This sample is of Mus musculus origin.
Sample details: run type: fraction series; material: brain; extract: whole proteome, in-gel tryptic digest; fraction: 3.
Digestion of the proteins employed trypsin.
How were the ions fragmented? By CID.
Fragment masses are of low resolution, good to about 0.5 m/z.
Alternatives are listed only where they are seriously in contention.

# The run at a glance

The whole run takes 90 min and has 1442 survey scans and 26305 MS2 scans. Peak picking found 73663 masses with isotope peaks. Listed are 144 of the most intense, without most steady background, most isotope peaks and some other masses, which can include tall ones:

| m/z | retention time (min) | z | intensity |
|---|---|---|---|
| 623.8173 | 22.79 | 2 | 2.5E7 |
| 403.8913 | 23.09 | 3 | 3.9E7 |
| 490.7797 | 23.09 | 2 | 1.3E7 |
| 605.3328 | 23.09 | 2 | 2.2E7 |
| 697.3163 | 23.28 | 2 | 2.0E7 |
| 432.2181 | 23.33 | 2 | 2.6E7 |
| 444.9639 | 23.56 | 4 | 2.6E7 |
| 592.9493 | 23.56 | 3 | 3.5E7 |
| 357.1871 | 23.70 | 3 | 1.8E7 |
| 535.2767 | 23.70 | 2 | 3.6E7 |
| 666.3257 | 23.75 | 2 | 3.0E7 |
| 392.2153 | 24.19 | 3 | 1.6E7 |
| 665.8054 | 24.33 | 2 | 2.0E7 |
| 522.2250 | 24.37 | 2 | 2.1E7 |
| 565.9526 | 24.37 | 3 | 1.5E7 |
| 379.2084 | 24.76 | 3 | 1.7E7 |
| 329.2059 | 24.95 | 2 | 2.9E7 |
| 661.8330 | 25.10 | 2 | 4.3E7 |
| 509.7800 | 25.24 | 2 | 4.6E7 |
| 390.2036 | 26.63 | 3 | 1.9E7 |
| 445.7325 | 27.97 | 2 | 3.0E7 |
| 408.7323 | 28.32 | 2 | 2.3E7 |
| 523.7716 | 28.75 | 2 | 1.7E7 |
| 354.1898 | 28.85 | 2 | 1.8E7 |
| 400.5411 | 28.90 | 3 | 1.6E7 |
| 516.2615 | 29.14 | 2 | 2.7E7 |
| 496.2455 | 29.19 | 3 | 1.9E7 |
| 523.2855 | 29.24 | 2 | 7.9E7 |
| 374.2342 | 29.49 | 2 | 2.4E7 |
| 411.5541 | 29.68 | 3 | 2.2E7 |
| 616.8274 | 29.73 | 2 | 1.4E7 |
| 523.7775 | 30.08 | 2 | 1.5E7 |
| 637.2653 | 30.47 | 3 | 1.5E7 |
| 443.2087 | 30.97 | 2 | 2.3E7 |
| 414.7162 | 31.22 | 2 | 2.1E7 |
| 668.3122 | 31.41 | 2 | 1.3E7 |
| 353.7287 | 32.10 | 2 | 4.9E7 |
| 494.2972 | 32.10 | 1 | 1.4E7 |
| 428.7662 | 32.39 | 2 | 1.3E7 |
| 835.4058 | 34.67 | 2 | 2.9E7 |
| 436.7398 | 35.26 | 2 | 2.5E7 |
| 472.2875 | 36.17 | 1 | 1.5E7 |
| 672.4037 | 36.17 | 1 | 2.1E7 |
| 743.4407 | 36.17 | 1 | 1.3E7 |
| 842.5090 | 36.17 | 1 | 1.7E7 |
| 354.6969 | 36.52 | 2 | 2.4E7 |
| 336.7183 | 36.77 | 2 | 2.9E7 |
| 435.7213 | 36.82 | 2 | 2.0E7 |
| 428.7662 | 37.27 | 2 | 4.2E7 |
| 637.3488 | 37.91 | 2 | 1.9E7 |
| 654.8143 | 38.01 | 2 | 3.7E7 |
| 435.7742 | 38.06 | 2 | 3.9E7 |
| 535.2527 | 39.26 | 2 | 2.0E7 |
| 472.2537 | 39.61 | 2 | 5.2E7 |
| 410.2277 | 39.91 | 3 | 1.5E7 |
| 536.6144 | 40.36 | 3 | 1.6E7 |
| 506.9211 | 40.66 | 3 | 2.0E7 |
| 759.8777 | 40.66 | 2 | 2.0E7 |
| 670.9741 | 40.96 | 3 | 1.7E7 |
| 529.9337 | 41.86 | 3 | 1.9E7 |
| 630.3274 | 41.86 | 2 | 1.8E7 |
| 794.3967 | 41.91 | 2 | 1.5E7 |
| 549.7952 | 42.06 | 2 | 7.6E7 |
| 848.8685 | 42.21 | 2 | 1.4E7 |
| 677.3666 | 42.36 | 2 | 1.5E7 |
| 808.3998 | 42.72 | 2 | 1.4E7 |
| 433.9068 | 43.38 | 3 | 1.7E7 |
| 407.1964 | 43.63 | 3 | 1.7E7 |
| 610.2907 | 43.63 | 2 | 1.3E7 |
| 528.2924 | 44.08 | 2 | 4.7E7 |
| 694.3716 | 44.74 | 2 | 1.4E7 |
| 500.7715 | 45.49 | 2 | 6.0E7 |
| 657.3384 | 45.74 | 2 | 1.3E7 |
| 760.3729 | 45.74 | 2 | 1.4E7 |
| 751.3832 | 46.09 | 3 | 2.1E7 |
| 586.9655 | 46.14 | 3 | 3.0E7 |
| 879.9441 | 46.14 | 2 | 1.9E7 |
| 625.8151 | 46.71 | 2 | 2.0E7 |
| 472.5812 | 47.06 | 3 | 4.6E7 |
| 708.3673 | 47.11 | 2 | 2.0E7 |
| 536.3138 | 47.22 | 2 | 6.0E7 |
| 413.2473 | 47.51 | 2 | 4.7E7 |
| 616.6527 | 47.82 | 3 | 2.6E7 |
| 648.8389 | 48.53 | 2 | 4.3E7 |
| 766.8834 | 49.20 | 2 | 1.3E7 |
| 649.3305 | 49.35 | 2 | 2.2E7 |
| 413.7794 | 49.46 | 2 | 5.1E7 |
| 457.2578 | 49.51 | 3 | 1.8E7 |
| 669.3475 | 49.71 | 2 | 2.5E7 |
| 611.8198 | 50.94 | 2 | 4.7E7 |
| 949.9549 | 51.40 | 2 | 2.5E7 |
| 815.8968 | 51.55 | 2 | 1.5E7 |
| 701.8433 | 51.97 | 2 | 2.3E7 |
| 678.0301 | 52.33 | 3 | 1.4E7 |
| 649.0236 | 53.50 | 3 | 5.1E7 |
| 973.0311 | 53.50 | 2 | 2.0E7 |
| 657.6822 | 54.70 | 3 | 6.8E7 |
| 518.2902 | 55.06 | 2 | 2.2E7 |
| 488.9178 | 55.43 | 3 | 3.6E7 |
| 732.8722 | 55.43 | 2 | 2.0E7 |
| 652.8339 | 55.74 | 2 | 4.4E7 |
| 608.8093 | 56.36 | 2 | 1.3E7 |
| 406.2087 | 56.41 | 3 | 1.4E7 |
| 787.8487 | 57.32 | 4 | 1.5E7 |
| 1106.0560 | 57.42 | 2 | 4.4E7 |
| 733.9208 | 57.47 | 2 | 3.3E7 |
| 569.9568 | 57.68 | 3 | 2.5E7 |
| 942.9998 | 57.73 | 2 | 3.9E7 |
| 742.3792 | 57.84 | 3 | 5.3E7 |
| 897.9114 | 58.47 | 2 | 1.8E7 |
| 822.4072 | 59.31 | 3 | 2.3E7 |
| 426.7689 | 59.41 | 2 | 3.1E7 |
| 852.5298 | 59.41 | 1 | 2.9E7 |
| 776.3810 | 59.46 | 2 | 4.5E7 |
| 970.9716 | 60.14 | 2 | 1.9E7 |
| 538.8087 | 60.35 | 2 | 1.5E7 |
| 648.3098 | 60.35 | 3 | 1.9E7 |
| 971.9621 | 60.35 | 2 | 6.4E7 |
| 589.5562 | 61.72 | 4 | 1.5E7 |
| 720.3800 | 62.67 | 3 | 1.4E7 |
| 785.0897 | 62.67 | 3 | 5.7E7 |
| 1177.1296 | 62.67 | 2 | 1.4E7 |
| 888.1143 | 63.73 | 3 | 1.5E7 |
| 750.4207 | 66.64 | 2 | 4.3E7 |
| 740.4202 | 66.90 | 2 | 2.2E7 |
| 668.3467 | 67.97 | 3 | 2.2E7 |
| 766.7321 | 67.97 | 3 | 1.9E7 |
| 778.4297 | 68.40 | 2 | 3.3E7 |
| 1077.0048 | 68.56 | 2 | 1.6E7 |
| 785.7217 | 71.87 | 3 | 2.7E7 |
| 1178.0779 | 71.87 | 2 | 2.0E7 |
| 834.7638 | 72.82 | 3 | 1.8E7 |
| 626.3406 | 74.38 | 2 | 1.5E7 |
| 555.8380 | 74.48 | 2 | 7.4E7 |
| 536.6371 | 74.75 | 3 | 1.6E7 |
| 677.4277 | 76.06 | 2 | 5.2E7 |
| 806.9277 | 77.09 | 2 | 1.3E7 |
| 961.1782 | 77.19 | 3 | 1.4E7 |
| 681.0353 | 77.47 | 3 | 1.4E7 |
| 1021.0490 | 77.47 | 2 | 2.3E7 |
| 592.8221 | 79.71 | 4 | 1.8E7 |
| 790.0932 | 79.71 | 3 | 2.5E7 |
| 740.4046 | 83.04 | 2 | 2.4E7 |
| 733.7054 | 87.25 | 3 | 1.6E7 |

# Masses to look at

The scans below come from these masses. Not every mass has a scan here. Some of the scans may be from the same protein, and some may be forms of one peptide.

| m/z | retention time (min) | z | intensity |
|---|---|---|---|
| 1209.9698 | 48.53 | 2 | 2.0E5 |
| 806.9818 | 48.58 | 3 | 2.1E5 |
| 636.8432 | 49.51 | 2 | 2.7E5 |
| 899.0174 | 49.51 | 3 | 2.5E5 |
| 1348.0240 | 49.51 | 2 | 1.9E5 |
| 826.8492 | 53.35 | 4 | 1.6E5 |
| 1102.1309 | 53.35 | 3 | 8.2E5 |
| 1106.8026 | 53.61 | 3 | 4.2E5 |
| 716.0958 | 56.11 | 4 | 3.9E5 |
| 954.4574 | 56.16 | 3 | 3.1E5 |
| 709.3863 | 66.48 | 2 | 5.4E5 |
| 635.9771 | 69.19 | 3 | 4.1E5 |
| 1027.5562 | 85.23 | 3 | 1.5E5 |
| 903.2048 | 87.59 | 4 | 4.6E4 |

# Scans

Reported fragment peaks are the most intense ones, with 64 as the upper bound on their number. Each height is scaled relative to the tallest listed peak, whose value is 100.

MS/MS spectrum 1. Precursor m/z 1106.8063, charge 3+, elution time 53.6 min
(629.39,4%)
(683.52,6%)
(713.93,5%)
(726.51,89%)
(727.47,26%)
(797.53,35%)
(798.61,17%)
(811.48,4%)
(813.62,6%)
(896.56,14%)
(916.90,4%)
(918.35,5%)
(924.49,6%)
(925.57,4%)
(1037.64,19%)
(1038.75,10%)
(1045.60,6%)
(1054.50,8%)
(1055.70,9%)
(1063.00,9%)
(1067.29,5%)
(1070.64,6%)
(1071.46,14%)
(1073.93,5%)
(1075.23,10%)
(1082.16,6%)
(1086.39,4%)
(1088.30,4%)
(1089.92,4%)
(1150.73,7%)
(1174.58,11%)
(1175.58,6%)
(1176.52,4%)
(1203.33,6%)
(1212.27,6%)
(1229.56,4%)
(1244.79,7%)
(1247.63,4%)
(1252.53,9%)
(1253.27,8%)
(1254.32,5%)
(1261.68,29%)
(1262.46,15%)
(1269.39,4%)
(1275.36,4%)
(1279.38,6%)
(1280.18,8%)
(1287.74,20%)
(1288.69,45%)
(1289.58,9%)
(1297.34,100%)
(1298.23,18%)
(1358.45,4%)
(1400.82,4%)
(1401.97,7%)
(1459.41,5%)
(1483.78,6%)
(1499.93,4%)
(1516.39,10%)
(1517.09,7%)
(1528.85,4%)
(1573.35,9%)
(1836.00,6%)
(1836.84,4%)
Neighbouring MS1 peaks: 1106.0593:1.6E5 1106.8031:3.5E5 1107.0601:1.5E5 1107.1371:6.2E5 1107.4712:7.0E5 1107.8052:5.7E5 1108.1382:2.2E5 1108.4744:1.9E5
Interpretation: GHC(cam)QEGLC(cam)IC(cam)E(me)EGYQGPDC(cam)SAVAPPEDLR
Probability: 20%
Close rivals: GHC(cam)QE(me)GLC(cam)IC(cam)EEGYQGPDC(cam)SAVAPPEDLR (confidence 10%); GHC(cam)QEGLC(cam)IC(cam)EE(me)GYQGPDC(cam)SAVAPPEDLR (confidence 5%)
Positional isomers that this scan does not fully resolve.
Fragment assignments for the leading candidate: 629.39 = y5, 713.93 = y13(2+), 726.51 = y6, 727.47 = y6 13C, 797.53 = y7, 798.61 = y7 13C, 896.56 = y8, 924.49 = b8-18, 925.57 = b8-18 13C, 1037.64 = y10-17, 1038.75 = y10-17 13C, 1054.50 = y10, 1055.70 = b9, 1212.27 = b21(2+), 1252.53 = b22-18(2+), 1261.68 = b22(2+), 1297.34 = b23(2+), 1483.78 = y14, 1516.39 = b27(2+)

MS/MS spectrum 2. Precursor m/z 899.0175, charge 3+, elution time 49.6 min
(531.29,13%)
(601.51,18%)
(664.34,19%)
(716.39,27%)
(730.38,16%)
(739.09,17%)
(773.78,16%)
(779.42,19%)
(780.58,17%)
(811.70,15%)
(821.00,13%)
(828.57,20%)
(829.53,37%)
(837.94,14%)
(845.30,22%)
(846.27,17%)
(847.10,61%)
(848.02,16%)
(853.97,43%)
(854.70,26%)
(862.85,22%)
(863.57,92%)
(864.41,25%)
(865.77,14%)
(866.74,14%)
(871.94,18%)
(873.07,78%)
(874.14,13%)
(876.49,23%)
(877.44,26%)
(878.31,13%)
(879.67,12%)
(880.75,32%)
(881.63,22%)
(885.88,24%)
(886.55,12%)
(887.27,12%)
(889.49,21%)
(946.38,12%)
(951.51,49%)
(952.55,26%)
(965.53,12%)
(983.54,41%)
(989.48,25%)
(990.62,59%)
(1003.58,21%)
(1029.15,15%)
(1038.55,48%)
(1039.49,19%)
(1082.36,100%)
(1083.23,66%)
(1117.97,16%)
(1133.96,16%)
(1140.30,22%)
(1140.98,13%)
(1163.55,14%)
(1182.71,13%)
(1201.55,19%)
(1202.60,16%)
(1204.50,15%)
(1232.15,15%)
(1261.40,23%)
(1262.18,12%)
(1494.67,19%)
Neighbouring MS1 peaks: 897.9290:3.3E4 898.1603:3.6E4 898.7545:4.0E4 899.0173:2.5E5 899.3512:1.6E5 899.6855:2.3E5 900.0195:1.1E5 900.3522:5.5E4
Interpretation: no peptide assigned

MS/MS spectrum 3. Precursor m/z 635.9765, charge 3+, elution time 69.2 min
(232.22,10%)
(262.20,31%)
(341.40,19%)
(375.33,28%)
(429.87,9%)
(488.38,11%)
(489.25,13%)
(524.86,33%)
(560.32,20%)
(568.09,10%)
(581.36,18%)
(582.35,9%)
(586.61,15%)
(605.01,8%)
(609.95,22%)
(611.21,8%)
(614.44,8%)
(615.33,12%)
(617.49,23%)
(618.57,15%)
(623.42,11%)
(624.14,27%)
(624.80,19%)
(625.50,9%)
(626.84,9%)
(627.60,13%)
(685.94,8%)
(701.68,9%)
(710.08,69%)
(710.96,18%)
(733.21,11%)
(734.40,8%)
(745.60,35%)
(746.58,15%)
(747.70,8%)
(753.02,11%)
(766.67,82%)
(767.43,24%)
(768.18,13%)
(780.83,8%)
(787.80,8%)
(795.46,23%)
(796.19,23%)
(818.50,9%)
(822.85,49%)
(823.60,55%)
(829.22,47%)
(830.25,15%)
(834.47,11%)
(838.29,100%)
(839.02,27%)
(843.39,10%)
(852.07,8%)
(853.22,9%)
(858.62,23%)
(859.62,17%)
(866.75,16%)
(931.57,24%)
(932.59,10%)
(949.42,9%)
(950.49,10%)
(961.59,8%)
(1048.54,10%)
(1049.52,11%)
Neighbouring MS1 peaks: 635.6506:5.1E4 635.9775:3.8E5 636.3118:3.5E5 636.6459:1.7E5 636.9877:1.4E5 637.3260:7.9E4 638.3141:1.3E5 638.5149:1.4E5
Interpretation: AC(cam)PC(cam)ASSSQVLQELLSR
Probability: 99%
Fragment assignments: 232.22 = b2, 262.20 = y2, 375.33 = y3, 429.87 = y7(2+), 488.38 = y4, 489.25 = b4, 524.86 = b10(2+), 560.32 = b5, 581.36 = b11(2+), 617.49 = y5, 745.60 = y6, 746.58 = y6 13C, 766.67 = b14(2+), 822.85 = b15(2+), 829.22 = y15-18(2+), 838.29 = y15(2+), 858.62 = y7, 866.75 = b16(2+), 949.42 = b9, 1048.54 = b10

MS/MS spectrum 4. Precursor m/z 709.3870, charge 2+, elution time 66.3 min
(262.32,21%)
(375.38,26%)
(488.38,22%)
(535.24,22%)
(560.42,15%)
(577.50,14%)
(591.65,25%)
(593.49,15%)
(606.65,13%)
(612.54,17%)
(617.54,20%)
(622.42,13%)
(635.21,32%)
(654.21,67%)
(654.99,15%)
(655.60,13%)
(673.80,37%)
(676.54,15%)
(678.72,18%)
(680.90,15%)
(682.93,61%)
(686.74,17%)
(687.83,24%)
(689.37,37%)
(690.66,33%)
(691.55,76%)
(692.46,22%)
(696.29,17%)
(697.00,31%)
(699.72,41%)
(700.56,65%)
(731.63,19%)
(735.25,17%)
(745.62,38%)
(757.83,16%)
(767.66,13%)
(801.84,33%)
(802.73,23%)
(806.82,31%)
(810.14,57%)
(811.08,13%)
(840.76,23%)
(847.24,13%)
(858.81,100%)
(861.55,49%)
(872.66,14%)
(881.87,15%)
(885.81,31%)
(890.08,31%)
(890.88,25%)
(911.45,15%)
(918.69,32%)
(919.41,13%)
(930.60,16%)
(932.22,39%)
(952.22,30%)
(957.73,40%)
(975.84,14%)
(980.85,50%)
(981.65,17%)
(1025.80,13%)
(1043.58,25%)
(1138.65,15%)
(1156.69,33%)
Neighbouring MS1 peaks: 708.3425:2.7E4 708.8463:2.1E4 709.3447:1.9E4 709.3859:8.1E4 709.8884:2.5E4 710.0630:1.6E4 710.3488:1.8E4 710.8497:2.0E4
Against scan 3, this peptide measures about 488.15 Da lighter. Recurring here: scan 3's y2, y3, y4, y5, y6 and y7. Shifted by that mass: scan 3's b10 to 560.42 (b6 here).
Interpretation: ASSSQVLQELLSR
Probability: 99%
Fragment assignments: 262.32 = y2, 375.38 = y3, 488.38 = y4, 560.42 = b6, 617.54 = y5, 655.60 = b7-18, 700.56 = parent-18(2+), 745.62 = y6, 840.76 = y7-18, 858.81 = y7, 930.60 = b9, 957.73 = y8, 1025.80 = b10-18, 1043.58 = b10, 1138.65 = b11-18, 1156.69 = b11

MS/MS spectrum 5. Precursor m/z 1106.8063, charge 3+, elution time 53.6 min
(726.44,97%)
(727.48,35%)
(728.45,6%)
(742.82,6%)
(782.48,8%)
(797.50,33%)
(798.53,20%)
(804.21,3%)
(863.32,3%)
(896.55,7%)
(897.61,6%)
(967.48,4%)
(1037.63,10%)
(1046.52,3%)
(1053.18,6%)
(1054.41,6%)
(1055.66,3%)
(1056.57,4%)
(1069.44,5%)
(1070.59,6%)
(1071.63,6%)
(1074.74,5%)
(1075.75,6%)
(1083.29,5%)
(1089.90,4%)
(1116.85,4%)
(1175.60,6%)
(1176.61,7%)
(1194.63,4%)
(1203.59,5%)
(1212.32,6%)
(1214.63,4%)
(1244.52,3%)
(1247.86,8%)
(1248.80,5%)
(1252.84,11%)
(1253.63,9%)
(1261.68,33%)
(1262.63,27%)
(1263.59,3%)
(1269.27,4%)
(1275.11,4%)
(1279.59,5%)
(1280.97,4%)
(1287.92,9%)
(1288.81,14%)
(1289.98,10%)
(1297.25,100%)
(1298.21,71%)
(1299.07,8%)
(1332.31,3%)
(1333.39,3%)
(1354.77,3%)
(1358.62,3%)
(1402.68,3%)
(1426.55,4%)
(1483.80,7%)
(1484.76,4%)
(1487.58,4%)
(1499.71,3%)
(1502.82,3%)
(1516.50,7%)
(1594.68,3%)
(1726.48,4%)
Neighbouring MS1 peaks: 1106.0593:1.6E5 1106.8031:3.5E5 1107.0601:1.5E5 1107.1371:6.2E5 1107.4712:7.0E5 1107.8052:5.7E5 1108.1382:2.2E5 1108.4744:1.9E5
Interpretation: GHC(cam)QEGLC(pam)IC(cam)EEGYQGPDC(cam)SAVAPPEDLR
Probability: 35%
Fragment assignments: 726.44 = y6, 727.48 = y6 13C, 782.48 = b7, 797.50 = y7, 798.53 = y7 13C, 896.55 = y8, 1037.63 = y10-17, 1069.44 = b9, 1176.61 = b20(2+), 1214.63 = y11, 1252.84 = b22-18(2+), 1261.68 = b22(2+), 1269.27 = y22(2+), 1287.92 = b23-18(2+), 1288.81 = b23-17(2+), 1297.25 = b23(2+), 1358.62 = b11, 1483.80 = y14, 1484.76 = y14 13C, 1487.58 = b12

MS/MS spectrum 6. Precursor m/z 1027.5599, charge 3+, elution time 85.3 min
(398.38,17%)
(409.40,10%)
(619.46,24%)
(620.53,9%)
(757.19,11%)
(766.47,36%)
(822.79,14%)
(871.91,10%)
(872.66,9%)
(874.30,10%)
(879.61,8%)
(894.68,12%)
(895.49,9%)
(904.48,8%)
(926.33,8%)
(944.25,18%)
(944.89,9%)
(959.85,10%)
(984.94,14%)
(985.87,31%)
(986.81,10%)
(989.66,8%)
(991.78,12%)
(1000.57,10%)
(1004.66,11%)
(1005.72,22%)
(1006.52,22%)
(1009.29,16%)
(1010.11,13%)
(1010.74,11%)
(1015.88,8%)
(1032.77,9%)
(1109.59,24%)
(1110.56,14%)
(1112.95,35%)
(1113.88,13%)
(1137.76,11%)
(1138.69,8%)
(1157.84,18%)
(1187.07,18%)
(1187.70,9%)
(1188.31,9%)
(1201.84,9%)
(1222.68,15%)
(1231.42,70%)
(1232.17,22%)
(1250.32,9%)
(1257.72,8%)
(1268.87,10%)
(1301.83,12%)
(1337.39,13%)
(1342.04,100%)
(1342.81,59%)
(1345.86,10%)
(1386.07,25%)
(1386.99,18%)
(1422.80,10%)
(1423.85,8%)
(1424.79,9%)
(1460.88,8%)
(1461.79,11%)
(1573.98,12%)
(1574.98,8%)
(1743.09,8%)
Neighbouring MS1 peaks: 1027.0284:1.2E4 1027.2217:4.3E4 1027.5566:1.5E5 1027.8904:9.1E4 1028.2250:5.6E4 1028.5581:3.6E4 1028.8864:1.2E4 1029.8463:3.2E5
Interpretation: GLGGIPPPGQSGLAVASALVDISQQM(ox)PIVYK picked at isotope +1
Probability: 90%
Fragment assignments: 398.38 = b5, 409.40 = y3, 619.46 = y5, 620.53 = y5 13C, 757.19 = b18-18(2+), 766.47 = y6, 822.79 = b19(2+), 871.91 = b20(2+), 985.87 = b22(2+), 1000.57 = b12-18, 1004.66 = y8-18, 1109.59 = y9, 1110.56 = y9 13C, 1157.84 = b25(2+), 1222.68 = y10, 1231.42 = b26(2+), 1301.83 = b15, 1342.04 = y26(2+), 1386.07 = b29(2+), 1743.09 = b20

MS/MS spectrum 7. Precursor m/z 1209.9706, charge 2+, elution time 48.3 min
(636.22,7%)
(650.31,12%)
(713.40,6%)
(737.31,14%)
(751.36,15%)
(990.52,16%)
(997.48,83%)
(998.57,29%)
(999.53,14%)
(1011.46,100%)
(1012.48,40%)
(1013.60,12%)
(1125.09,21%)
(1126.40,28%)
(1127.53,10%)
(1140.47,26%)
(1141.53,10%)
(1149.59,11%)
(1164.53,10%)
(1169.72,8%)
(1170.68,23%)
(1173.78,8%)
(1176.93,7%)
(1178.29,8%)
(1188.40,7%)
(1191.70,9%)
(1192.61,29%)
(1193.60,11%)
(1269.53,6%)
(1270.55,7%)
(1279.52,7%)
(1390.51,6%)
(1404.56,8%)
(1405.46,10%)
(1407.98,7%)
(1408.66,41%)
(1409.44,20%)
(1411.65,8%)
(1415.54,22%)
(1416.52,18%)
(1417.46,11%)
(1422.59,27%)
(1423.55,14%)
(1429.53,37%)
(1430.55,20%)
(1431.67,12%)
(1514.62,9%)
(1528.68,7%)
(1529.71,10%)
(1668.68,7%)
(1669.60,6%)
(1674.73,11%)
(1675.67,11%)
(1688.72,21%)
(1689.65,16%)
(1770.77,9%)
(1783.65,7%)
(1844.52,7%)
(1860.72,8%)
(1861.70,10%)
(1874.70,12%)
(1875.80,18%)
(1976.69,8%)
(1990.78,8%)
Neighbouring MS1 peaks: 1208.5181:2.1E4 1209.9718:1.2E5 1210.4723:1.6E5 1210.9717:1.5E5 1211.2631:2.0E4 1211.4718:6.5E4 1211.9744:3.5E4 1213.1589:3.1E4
Interpretation: GLC(cam)VDGEC(cam)VC(cam)EE(me)PYTGEDC(cam)R
Probability: 55%
Close rivals: GLC(cam)VDGEC(cam)VC(cam)EEPYTGED(me)C(cam)R (confidence 15%); GLC(cam)VDGEC(cam)VC(cam)EEPYTGE(me)DC(cam)R (confidence 10%); GLC(cam)VDGEC(cam)VC(cam)E(me)EPYTGEDC(cam)R (confidence 5%)
Positional isomers that this scan does not fully resolve.
Fragment assignments for the leading candidate: 636.22 = y5, 713.40 = b7-18, 737.31 = y6, 990.52 = b9, 997.48 = y8, 998.57 = y8 13C, 1125.09 = y18(2+), 1140.47 = y9, 1141.53 = y9 13C, 1269.53 = y10, 1279.52 = b11, 1404.56 = b12-18, 1411.65 = y11-18, 1422.59 = b12, 1423.55 = b12 13C, 1429.53 = y11, 1430.55 = y11 13C, 1528.68 = y12, 1688.72 = y13, 1689.65 = y13 13C, 1783.65 = b15, 1874.70 = y15

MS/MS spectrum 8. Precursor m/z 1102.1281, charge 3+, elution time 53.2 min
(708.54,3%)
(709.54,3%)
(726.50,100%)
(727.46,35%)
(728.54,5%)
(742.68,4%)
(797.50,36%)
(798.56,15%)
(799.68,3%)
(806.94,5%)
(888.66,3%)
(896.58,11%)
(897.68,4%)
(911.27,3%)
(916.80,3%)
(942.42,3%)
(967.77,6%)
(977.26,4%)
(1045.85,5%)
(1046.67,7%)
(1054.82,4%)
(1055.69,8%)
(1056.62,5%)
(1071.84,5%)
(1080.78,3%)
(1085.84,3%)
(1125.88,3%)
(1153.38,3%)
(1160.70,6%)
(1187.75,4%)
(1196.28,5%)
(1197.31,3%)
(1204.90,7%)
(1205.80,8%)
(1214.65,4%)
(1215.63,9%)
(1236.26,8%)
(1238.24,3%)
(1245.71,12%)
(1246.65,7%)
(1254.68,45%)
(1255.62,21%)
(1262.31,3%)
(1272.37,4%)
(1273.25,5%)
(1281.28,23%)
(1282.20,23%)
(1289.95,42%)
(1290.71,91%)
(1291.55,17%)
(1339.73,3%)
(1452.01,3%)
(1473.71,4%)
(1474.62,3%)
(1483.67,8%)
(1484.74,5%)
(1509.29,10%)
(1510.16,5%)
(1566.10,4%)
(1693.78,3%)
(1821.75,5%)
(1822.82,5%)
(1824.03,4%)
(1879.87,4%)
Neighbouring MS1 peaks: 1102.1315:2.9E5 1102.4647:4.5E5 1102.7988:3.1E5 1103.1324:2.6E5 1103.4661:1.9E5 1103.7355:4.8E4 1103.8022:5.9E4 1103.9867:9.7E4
Interpretation: GHC(cam)QEGLC(cam)IC(cam)EEGYQGPDC(cam)SAVAPPEDLR
Probability: 99%
Fragment assignments: 708.54 = y6-18, 726.50 = y6, 727.46 = y6 13C, 742.68 = y14(2+), 797.50 = y7, 798.56 = y7 13C, 896.58 = y8, 897.68 = y8 13C, 942.42 = b8, 967.77 = y9, 1055.69 = b9, 1056.62 = b9 13C, 1214.65 = y11, 1215.63 = b10, 1245.71 = b22-18(2+), 1254.68 = b22(2+), 1262.31 = y22(2+), 1281.28 = b23-18(2+), 1289.95 = b23(2+), 1473.71 = b12, 1474.62 = b12 13C, 1509.29 = b27(2+), 1693.78 = b14, 1821.75 = b15, 1822.82 = b15 13C

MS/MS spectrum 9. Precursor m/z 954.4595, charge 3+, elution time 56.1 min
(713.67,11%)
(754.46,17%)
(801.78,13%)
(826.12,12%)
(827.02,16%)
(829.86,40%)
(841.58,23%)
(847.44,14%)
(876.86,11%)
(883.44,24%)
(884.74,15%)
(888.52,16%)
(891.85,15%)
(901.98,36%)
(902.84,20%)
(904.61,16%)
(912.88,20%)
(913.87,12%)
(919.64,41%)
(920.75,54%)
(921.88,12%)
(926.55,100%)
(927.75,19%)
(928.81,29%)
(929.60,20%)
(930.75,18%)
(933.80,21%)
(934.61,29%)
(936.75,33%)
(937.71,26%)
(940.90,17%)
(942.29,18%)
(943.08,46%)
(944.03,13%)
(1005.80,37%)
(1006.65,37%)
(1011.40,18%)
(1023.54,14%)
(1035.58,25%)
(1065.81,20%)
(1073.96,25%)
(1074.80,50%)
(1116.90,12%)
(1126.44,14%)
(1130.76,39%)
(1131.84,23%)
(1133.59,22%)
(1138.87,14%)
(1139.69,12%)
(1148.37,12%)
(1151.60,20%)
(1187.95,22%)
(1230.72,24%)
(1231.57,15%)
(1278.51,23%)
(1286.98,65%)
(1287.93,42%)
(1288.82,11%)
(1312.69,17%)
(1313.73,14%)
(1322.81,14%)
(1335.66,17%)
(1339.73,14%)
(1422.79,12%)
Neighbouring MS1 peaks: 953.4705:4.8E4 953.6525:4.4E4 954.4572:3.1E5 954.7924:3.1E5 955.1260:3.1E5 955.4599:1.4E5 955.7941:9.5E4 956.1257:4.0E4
Interpretation: NTWSILHTQGALVQGGYGHSSVYDDR
Probability: 99%
Fragment assignments: 754.46 = y6, 827.02 = y15(2+), 1005.80 = y19(2+), 1035.58 = y9, 1073.96 = y20(2+), 1130.76 = y21(2+), 1230.72 = y23(2+), 1286.98 = b24(2+), 1312.69 = y12, 1313.73 = y12 13C, 1322.81 = b12

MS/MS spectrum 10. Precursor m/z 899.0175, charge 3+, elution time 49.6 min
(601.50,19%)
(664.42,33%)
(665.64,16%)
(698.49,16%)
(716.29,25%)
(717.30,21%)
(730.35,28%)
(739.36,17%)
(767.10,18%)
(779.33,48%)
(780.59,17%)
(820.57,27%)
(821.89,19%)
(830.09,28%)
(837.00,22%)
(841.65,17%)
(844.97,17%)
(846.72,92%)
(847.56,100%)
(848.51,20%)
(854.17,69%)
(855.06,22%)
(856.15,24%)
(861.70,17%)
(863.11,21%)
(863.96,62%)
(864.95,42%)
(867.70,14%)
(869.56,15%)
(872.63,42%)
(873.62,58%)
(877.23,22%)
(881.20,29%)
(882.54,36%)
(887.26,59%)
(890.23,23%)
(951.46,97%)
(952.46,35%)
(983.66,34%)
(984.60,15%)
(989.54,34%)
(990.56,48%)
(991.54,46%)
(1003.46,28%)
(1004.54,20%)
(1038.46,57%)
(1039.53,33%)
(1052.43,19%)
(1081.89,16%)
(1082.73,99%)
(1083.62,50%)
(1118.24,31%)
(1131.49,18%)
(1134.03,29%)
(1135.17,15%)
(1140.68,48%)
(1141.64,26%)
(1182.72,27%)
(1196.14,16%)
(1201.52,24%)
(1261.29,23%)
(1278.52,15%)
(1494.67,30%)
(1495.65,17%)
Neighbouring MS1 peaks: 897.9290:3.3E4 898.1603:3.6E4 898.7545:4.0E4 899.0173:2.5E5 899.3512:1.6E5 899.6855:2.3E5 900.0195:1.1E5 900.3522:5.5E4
Interpretation: GVC(cam)VDGQC(cam)IC(pam)DSEYSGDDC(cam)SELR
Probability: 85%
Fragment assignments: 601.50 = y10(2+), 664.42 = y5, 716.29 = b7, 767.10 = y13(2+), 779.33 = y6, 820.57 = b14-18(2+), 854.17 = y14(2+), 863.96 = b15-18(2+), 951.46 = y8, 952.46 = y8 13C, 989.54 = b9, 990.56 = y16(2+), 1038.46 = y9, 1039.53 = y9 13C, 1140.68 = y19(2+), 1201.52 = y10, 1261.29 = b22(2+) or y21-18(2+), 1278.52 = b11, 1494.67 = b13, 1495.65 = b13 13C

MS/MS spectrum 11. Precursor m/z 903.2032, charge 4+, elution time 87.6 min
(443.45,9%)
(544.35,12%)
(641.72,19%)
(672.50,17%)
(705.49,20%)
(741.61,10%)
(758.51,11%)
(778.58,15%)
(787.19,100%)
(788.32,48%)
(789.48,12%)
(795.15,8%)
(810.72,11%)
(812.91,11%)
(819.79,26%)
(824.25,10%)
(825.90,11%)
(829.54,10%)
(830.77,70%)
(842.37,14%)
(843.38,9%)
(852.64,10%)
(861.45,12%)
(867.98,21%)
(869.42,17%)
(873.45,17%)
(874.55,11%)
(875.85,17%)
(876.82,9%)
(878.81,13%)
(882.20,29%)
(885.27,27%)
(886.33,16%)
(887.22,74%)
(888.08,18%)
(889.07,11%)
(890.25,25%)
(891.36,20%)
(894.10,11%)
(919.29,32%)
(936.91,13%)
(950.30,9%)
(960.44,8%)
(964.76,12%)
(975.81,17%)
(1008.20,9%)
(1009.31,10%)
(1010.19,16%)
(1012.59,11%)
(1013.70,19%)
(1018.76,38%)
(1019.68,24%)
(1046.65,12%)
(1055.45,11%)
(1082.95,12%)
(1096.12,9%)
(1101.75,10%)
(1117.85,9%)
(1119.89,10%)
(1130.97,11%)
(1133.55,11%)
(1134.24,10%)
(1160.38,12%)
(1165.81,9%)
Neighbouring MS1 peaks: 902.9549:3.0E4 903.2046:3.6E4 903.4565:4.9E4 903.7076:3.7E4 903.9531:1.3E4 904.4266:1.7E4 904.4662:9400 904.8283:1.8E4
Interpretation: SIELEWDGPM(ox)AVTEYVISYQPTALGGLQLQQR picked at isotope +1
Probability: 50%
Close rivals: SIELEWDGPM(ox)AVTEYVISYQ(deam)PTALGGLQLQQR (confidence 20%)
Deamidation and a 13C precursor both add about 1 Da.
Fragment assignments for the leading candidate: 544.35 = y4, 672.50 = y5, 758.51 = b6, 787.19 = y14(2+), 830.77 = y15(2+), 842.37 = y7, 843.38 = y7 13C, 873.45 = b7, 874.55 = b7 13C, 887.22 = y16(2+), 919.29 = b16(2+), 975.81 = b17(2+), 1012.59 = y9

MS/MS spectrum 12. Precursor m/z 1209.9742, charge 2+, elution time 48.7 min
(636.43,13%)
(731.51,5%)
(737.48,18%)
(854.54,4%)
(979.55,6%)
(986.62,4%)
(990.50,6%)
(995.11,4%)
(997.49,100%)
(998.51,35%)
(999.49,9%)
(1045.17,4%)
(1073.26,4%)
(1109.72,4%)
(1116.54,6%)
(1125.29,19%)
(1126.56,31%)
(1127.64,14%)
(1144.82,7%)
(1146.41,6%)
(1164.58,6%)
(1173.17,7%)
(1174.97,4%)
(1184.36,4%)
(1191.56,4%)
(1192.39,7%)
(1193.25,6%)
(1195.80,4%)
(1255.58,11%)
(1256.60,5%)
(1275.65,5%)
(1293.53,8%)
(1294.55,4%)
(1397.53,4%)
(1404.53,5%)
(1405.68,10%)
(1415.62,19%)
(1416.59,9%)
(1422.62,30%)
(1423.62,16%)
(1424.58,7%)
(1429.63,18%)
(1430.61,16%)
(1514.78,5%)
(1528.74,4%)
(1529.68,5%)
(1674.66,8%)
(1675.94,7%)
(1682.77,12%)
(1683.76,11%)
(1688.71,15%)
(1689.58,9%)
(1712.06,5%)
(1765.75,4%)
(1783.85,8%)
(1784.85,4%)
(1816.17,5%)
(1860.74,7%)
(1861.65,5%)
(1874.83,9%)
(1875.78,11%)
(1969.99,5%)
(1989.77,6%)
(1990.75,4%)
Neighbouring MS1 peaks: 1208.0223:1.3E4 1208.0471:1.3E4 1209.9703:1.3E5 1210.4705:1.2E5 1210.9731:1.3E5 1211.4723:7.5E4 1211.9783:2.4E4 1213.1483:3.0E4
Interpretation: GLC(cam)VDGEC(cam)VC(pam)EEPYTGEDC(cam)R
Probability: 90%
Fragment assignments: 636.43 = y5, 731.51 = b7, 737.48 = y6, 979.55 = y8-18, 990.50 = b9, 997.49 = y8, 998.51 = y8 13C, 1045.17 = y17(2+), 1125.29 = y18(2+), 1126.56 = y9, 1127.64 = y9 13C, 1164.58 = b10, 1255.58 = y10, 1256.60 = y10 13C, 1275.65 = b11-18, 1293.53 = b11, 1294.55 = b11 13C, 1404.53 = b12-18, 1422.62 = b12, 1423.62 = b12 13C, 1429.63 = y11, 1430.61 = y11 13C, 1528.74 = y12, 1682.77 = b14, 1683.76 = b14 13C, 1688.71 = y13, 1689.58 = y13 13C, 1765.75 = b15-18, 1783.85 = b15, 1784.85 = b15 13C, 1874.83 = y15, 1875.78 = y15 13C, 1969.99 = b17, 1989.77 = y16, 1990.75 = y16 13C

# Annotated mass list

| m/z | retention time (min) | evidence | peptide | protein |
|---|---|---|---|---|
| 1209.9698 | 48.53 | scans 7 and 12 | GLC(cam)VDGEC(cam)VC(pam)EEPYTGEDC(cam)R | Tnr |
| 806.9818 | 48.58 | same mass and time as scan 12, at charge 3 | GLC(cam)VDGEC(cam)VC(pam)EEPYTGEDC(cam)R | Tnr |
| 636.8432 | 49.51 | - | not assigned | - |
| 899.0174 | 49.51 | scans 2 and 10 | GVC(cam)VDGQC(cam)IC(pam)DSEYSGDDC(cam)SELR | Tnr |
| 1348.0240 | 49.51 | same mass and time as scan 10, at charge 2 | GVC(cam)VDGQC(cam)IC(pam)DSEYSGDDC(cam)SELR | Tnr |
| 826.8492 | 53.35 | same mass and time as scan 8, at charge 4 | GHC(cam)QEGLC(cam)IC(cam)EEGYQGPDC(cam)SAVAPPEDLR | Tnr |
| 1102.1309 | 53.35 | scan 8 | GHC(cam)QEGLC(cam)IC(cam)EEGYQGPDC(cam)SAVAPPEDLR | Tnr |
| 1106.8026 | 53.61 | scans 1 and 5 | GHC(cam)QEGLC(pam)IC(cam)EEGYQGPDC(cam)SAVAPPEDLR (only a guess) | Tnr, if the peptide is right |
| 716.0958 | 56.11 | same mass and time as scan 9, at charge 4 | NTWSILHTQGALVQGGYGHSSVYDDR | Atrn |
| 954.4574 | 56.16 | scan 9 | NTWSILHTQGALVQGGYGHSSVYDDR | Atrn |
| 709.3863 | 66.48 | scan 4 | ASSSQVLQELLSR | Tnr |
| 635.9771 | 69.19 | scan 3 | AC(cam)PC(cam)ASSSQVLQELLSR | Tnr |
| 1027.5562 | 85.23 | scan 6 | GLGGIPPPGQSGLAVASALVDISQQM(ox)PIVYK picked at isotope +1 | Atrn |
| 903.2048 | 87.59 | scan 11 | SIELEWDGPM(ox)AVTEYVISYQPTALGGLQLQQR picked at isotope +1 (only a guess) | Tnr, if the peptide is right |

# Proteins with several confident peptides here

- Scans 3, 4, 7, 8, 10 and 12: 5 peptides of Tenascin-R (Tnr, Q8BYI9). These scans cover residues 124-140, 212-234, 243-262 and 305-333 of its 1358 residues. Scans 1, 5 and 11 may belong here too.
- Scans 6 and 9: 2 peptides of Attractin (Atrn, Q9WU60). These scans cover residues 484-509 and 1377-1407 of its 1428 residues.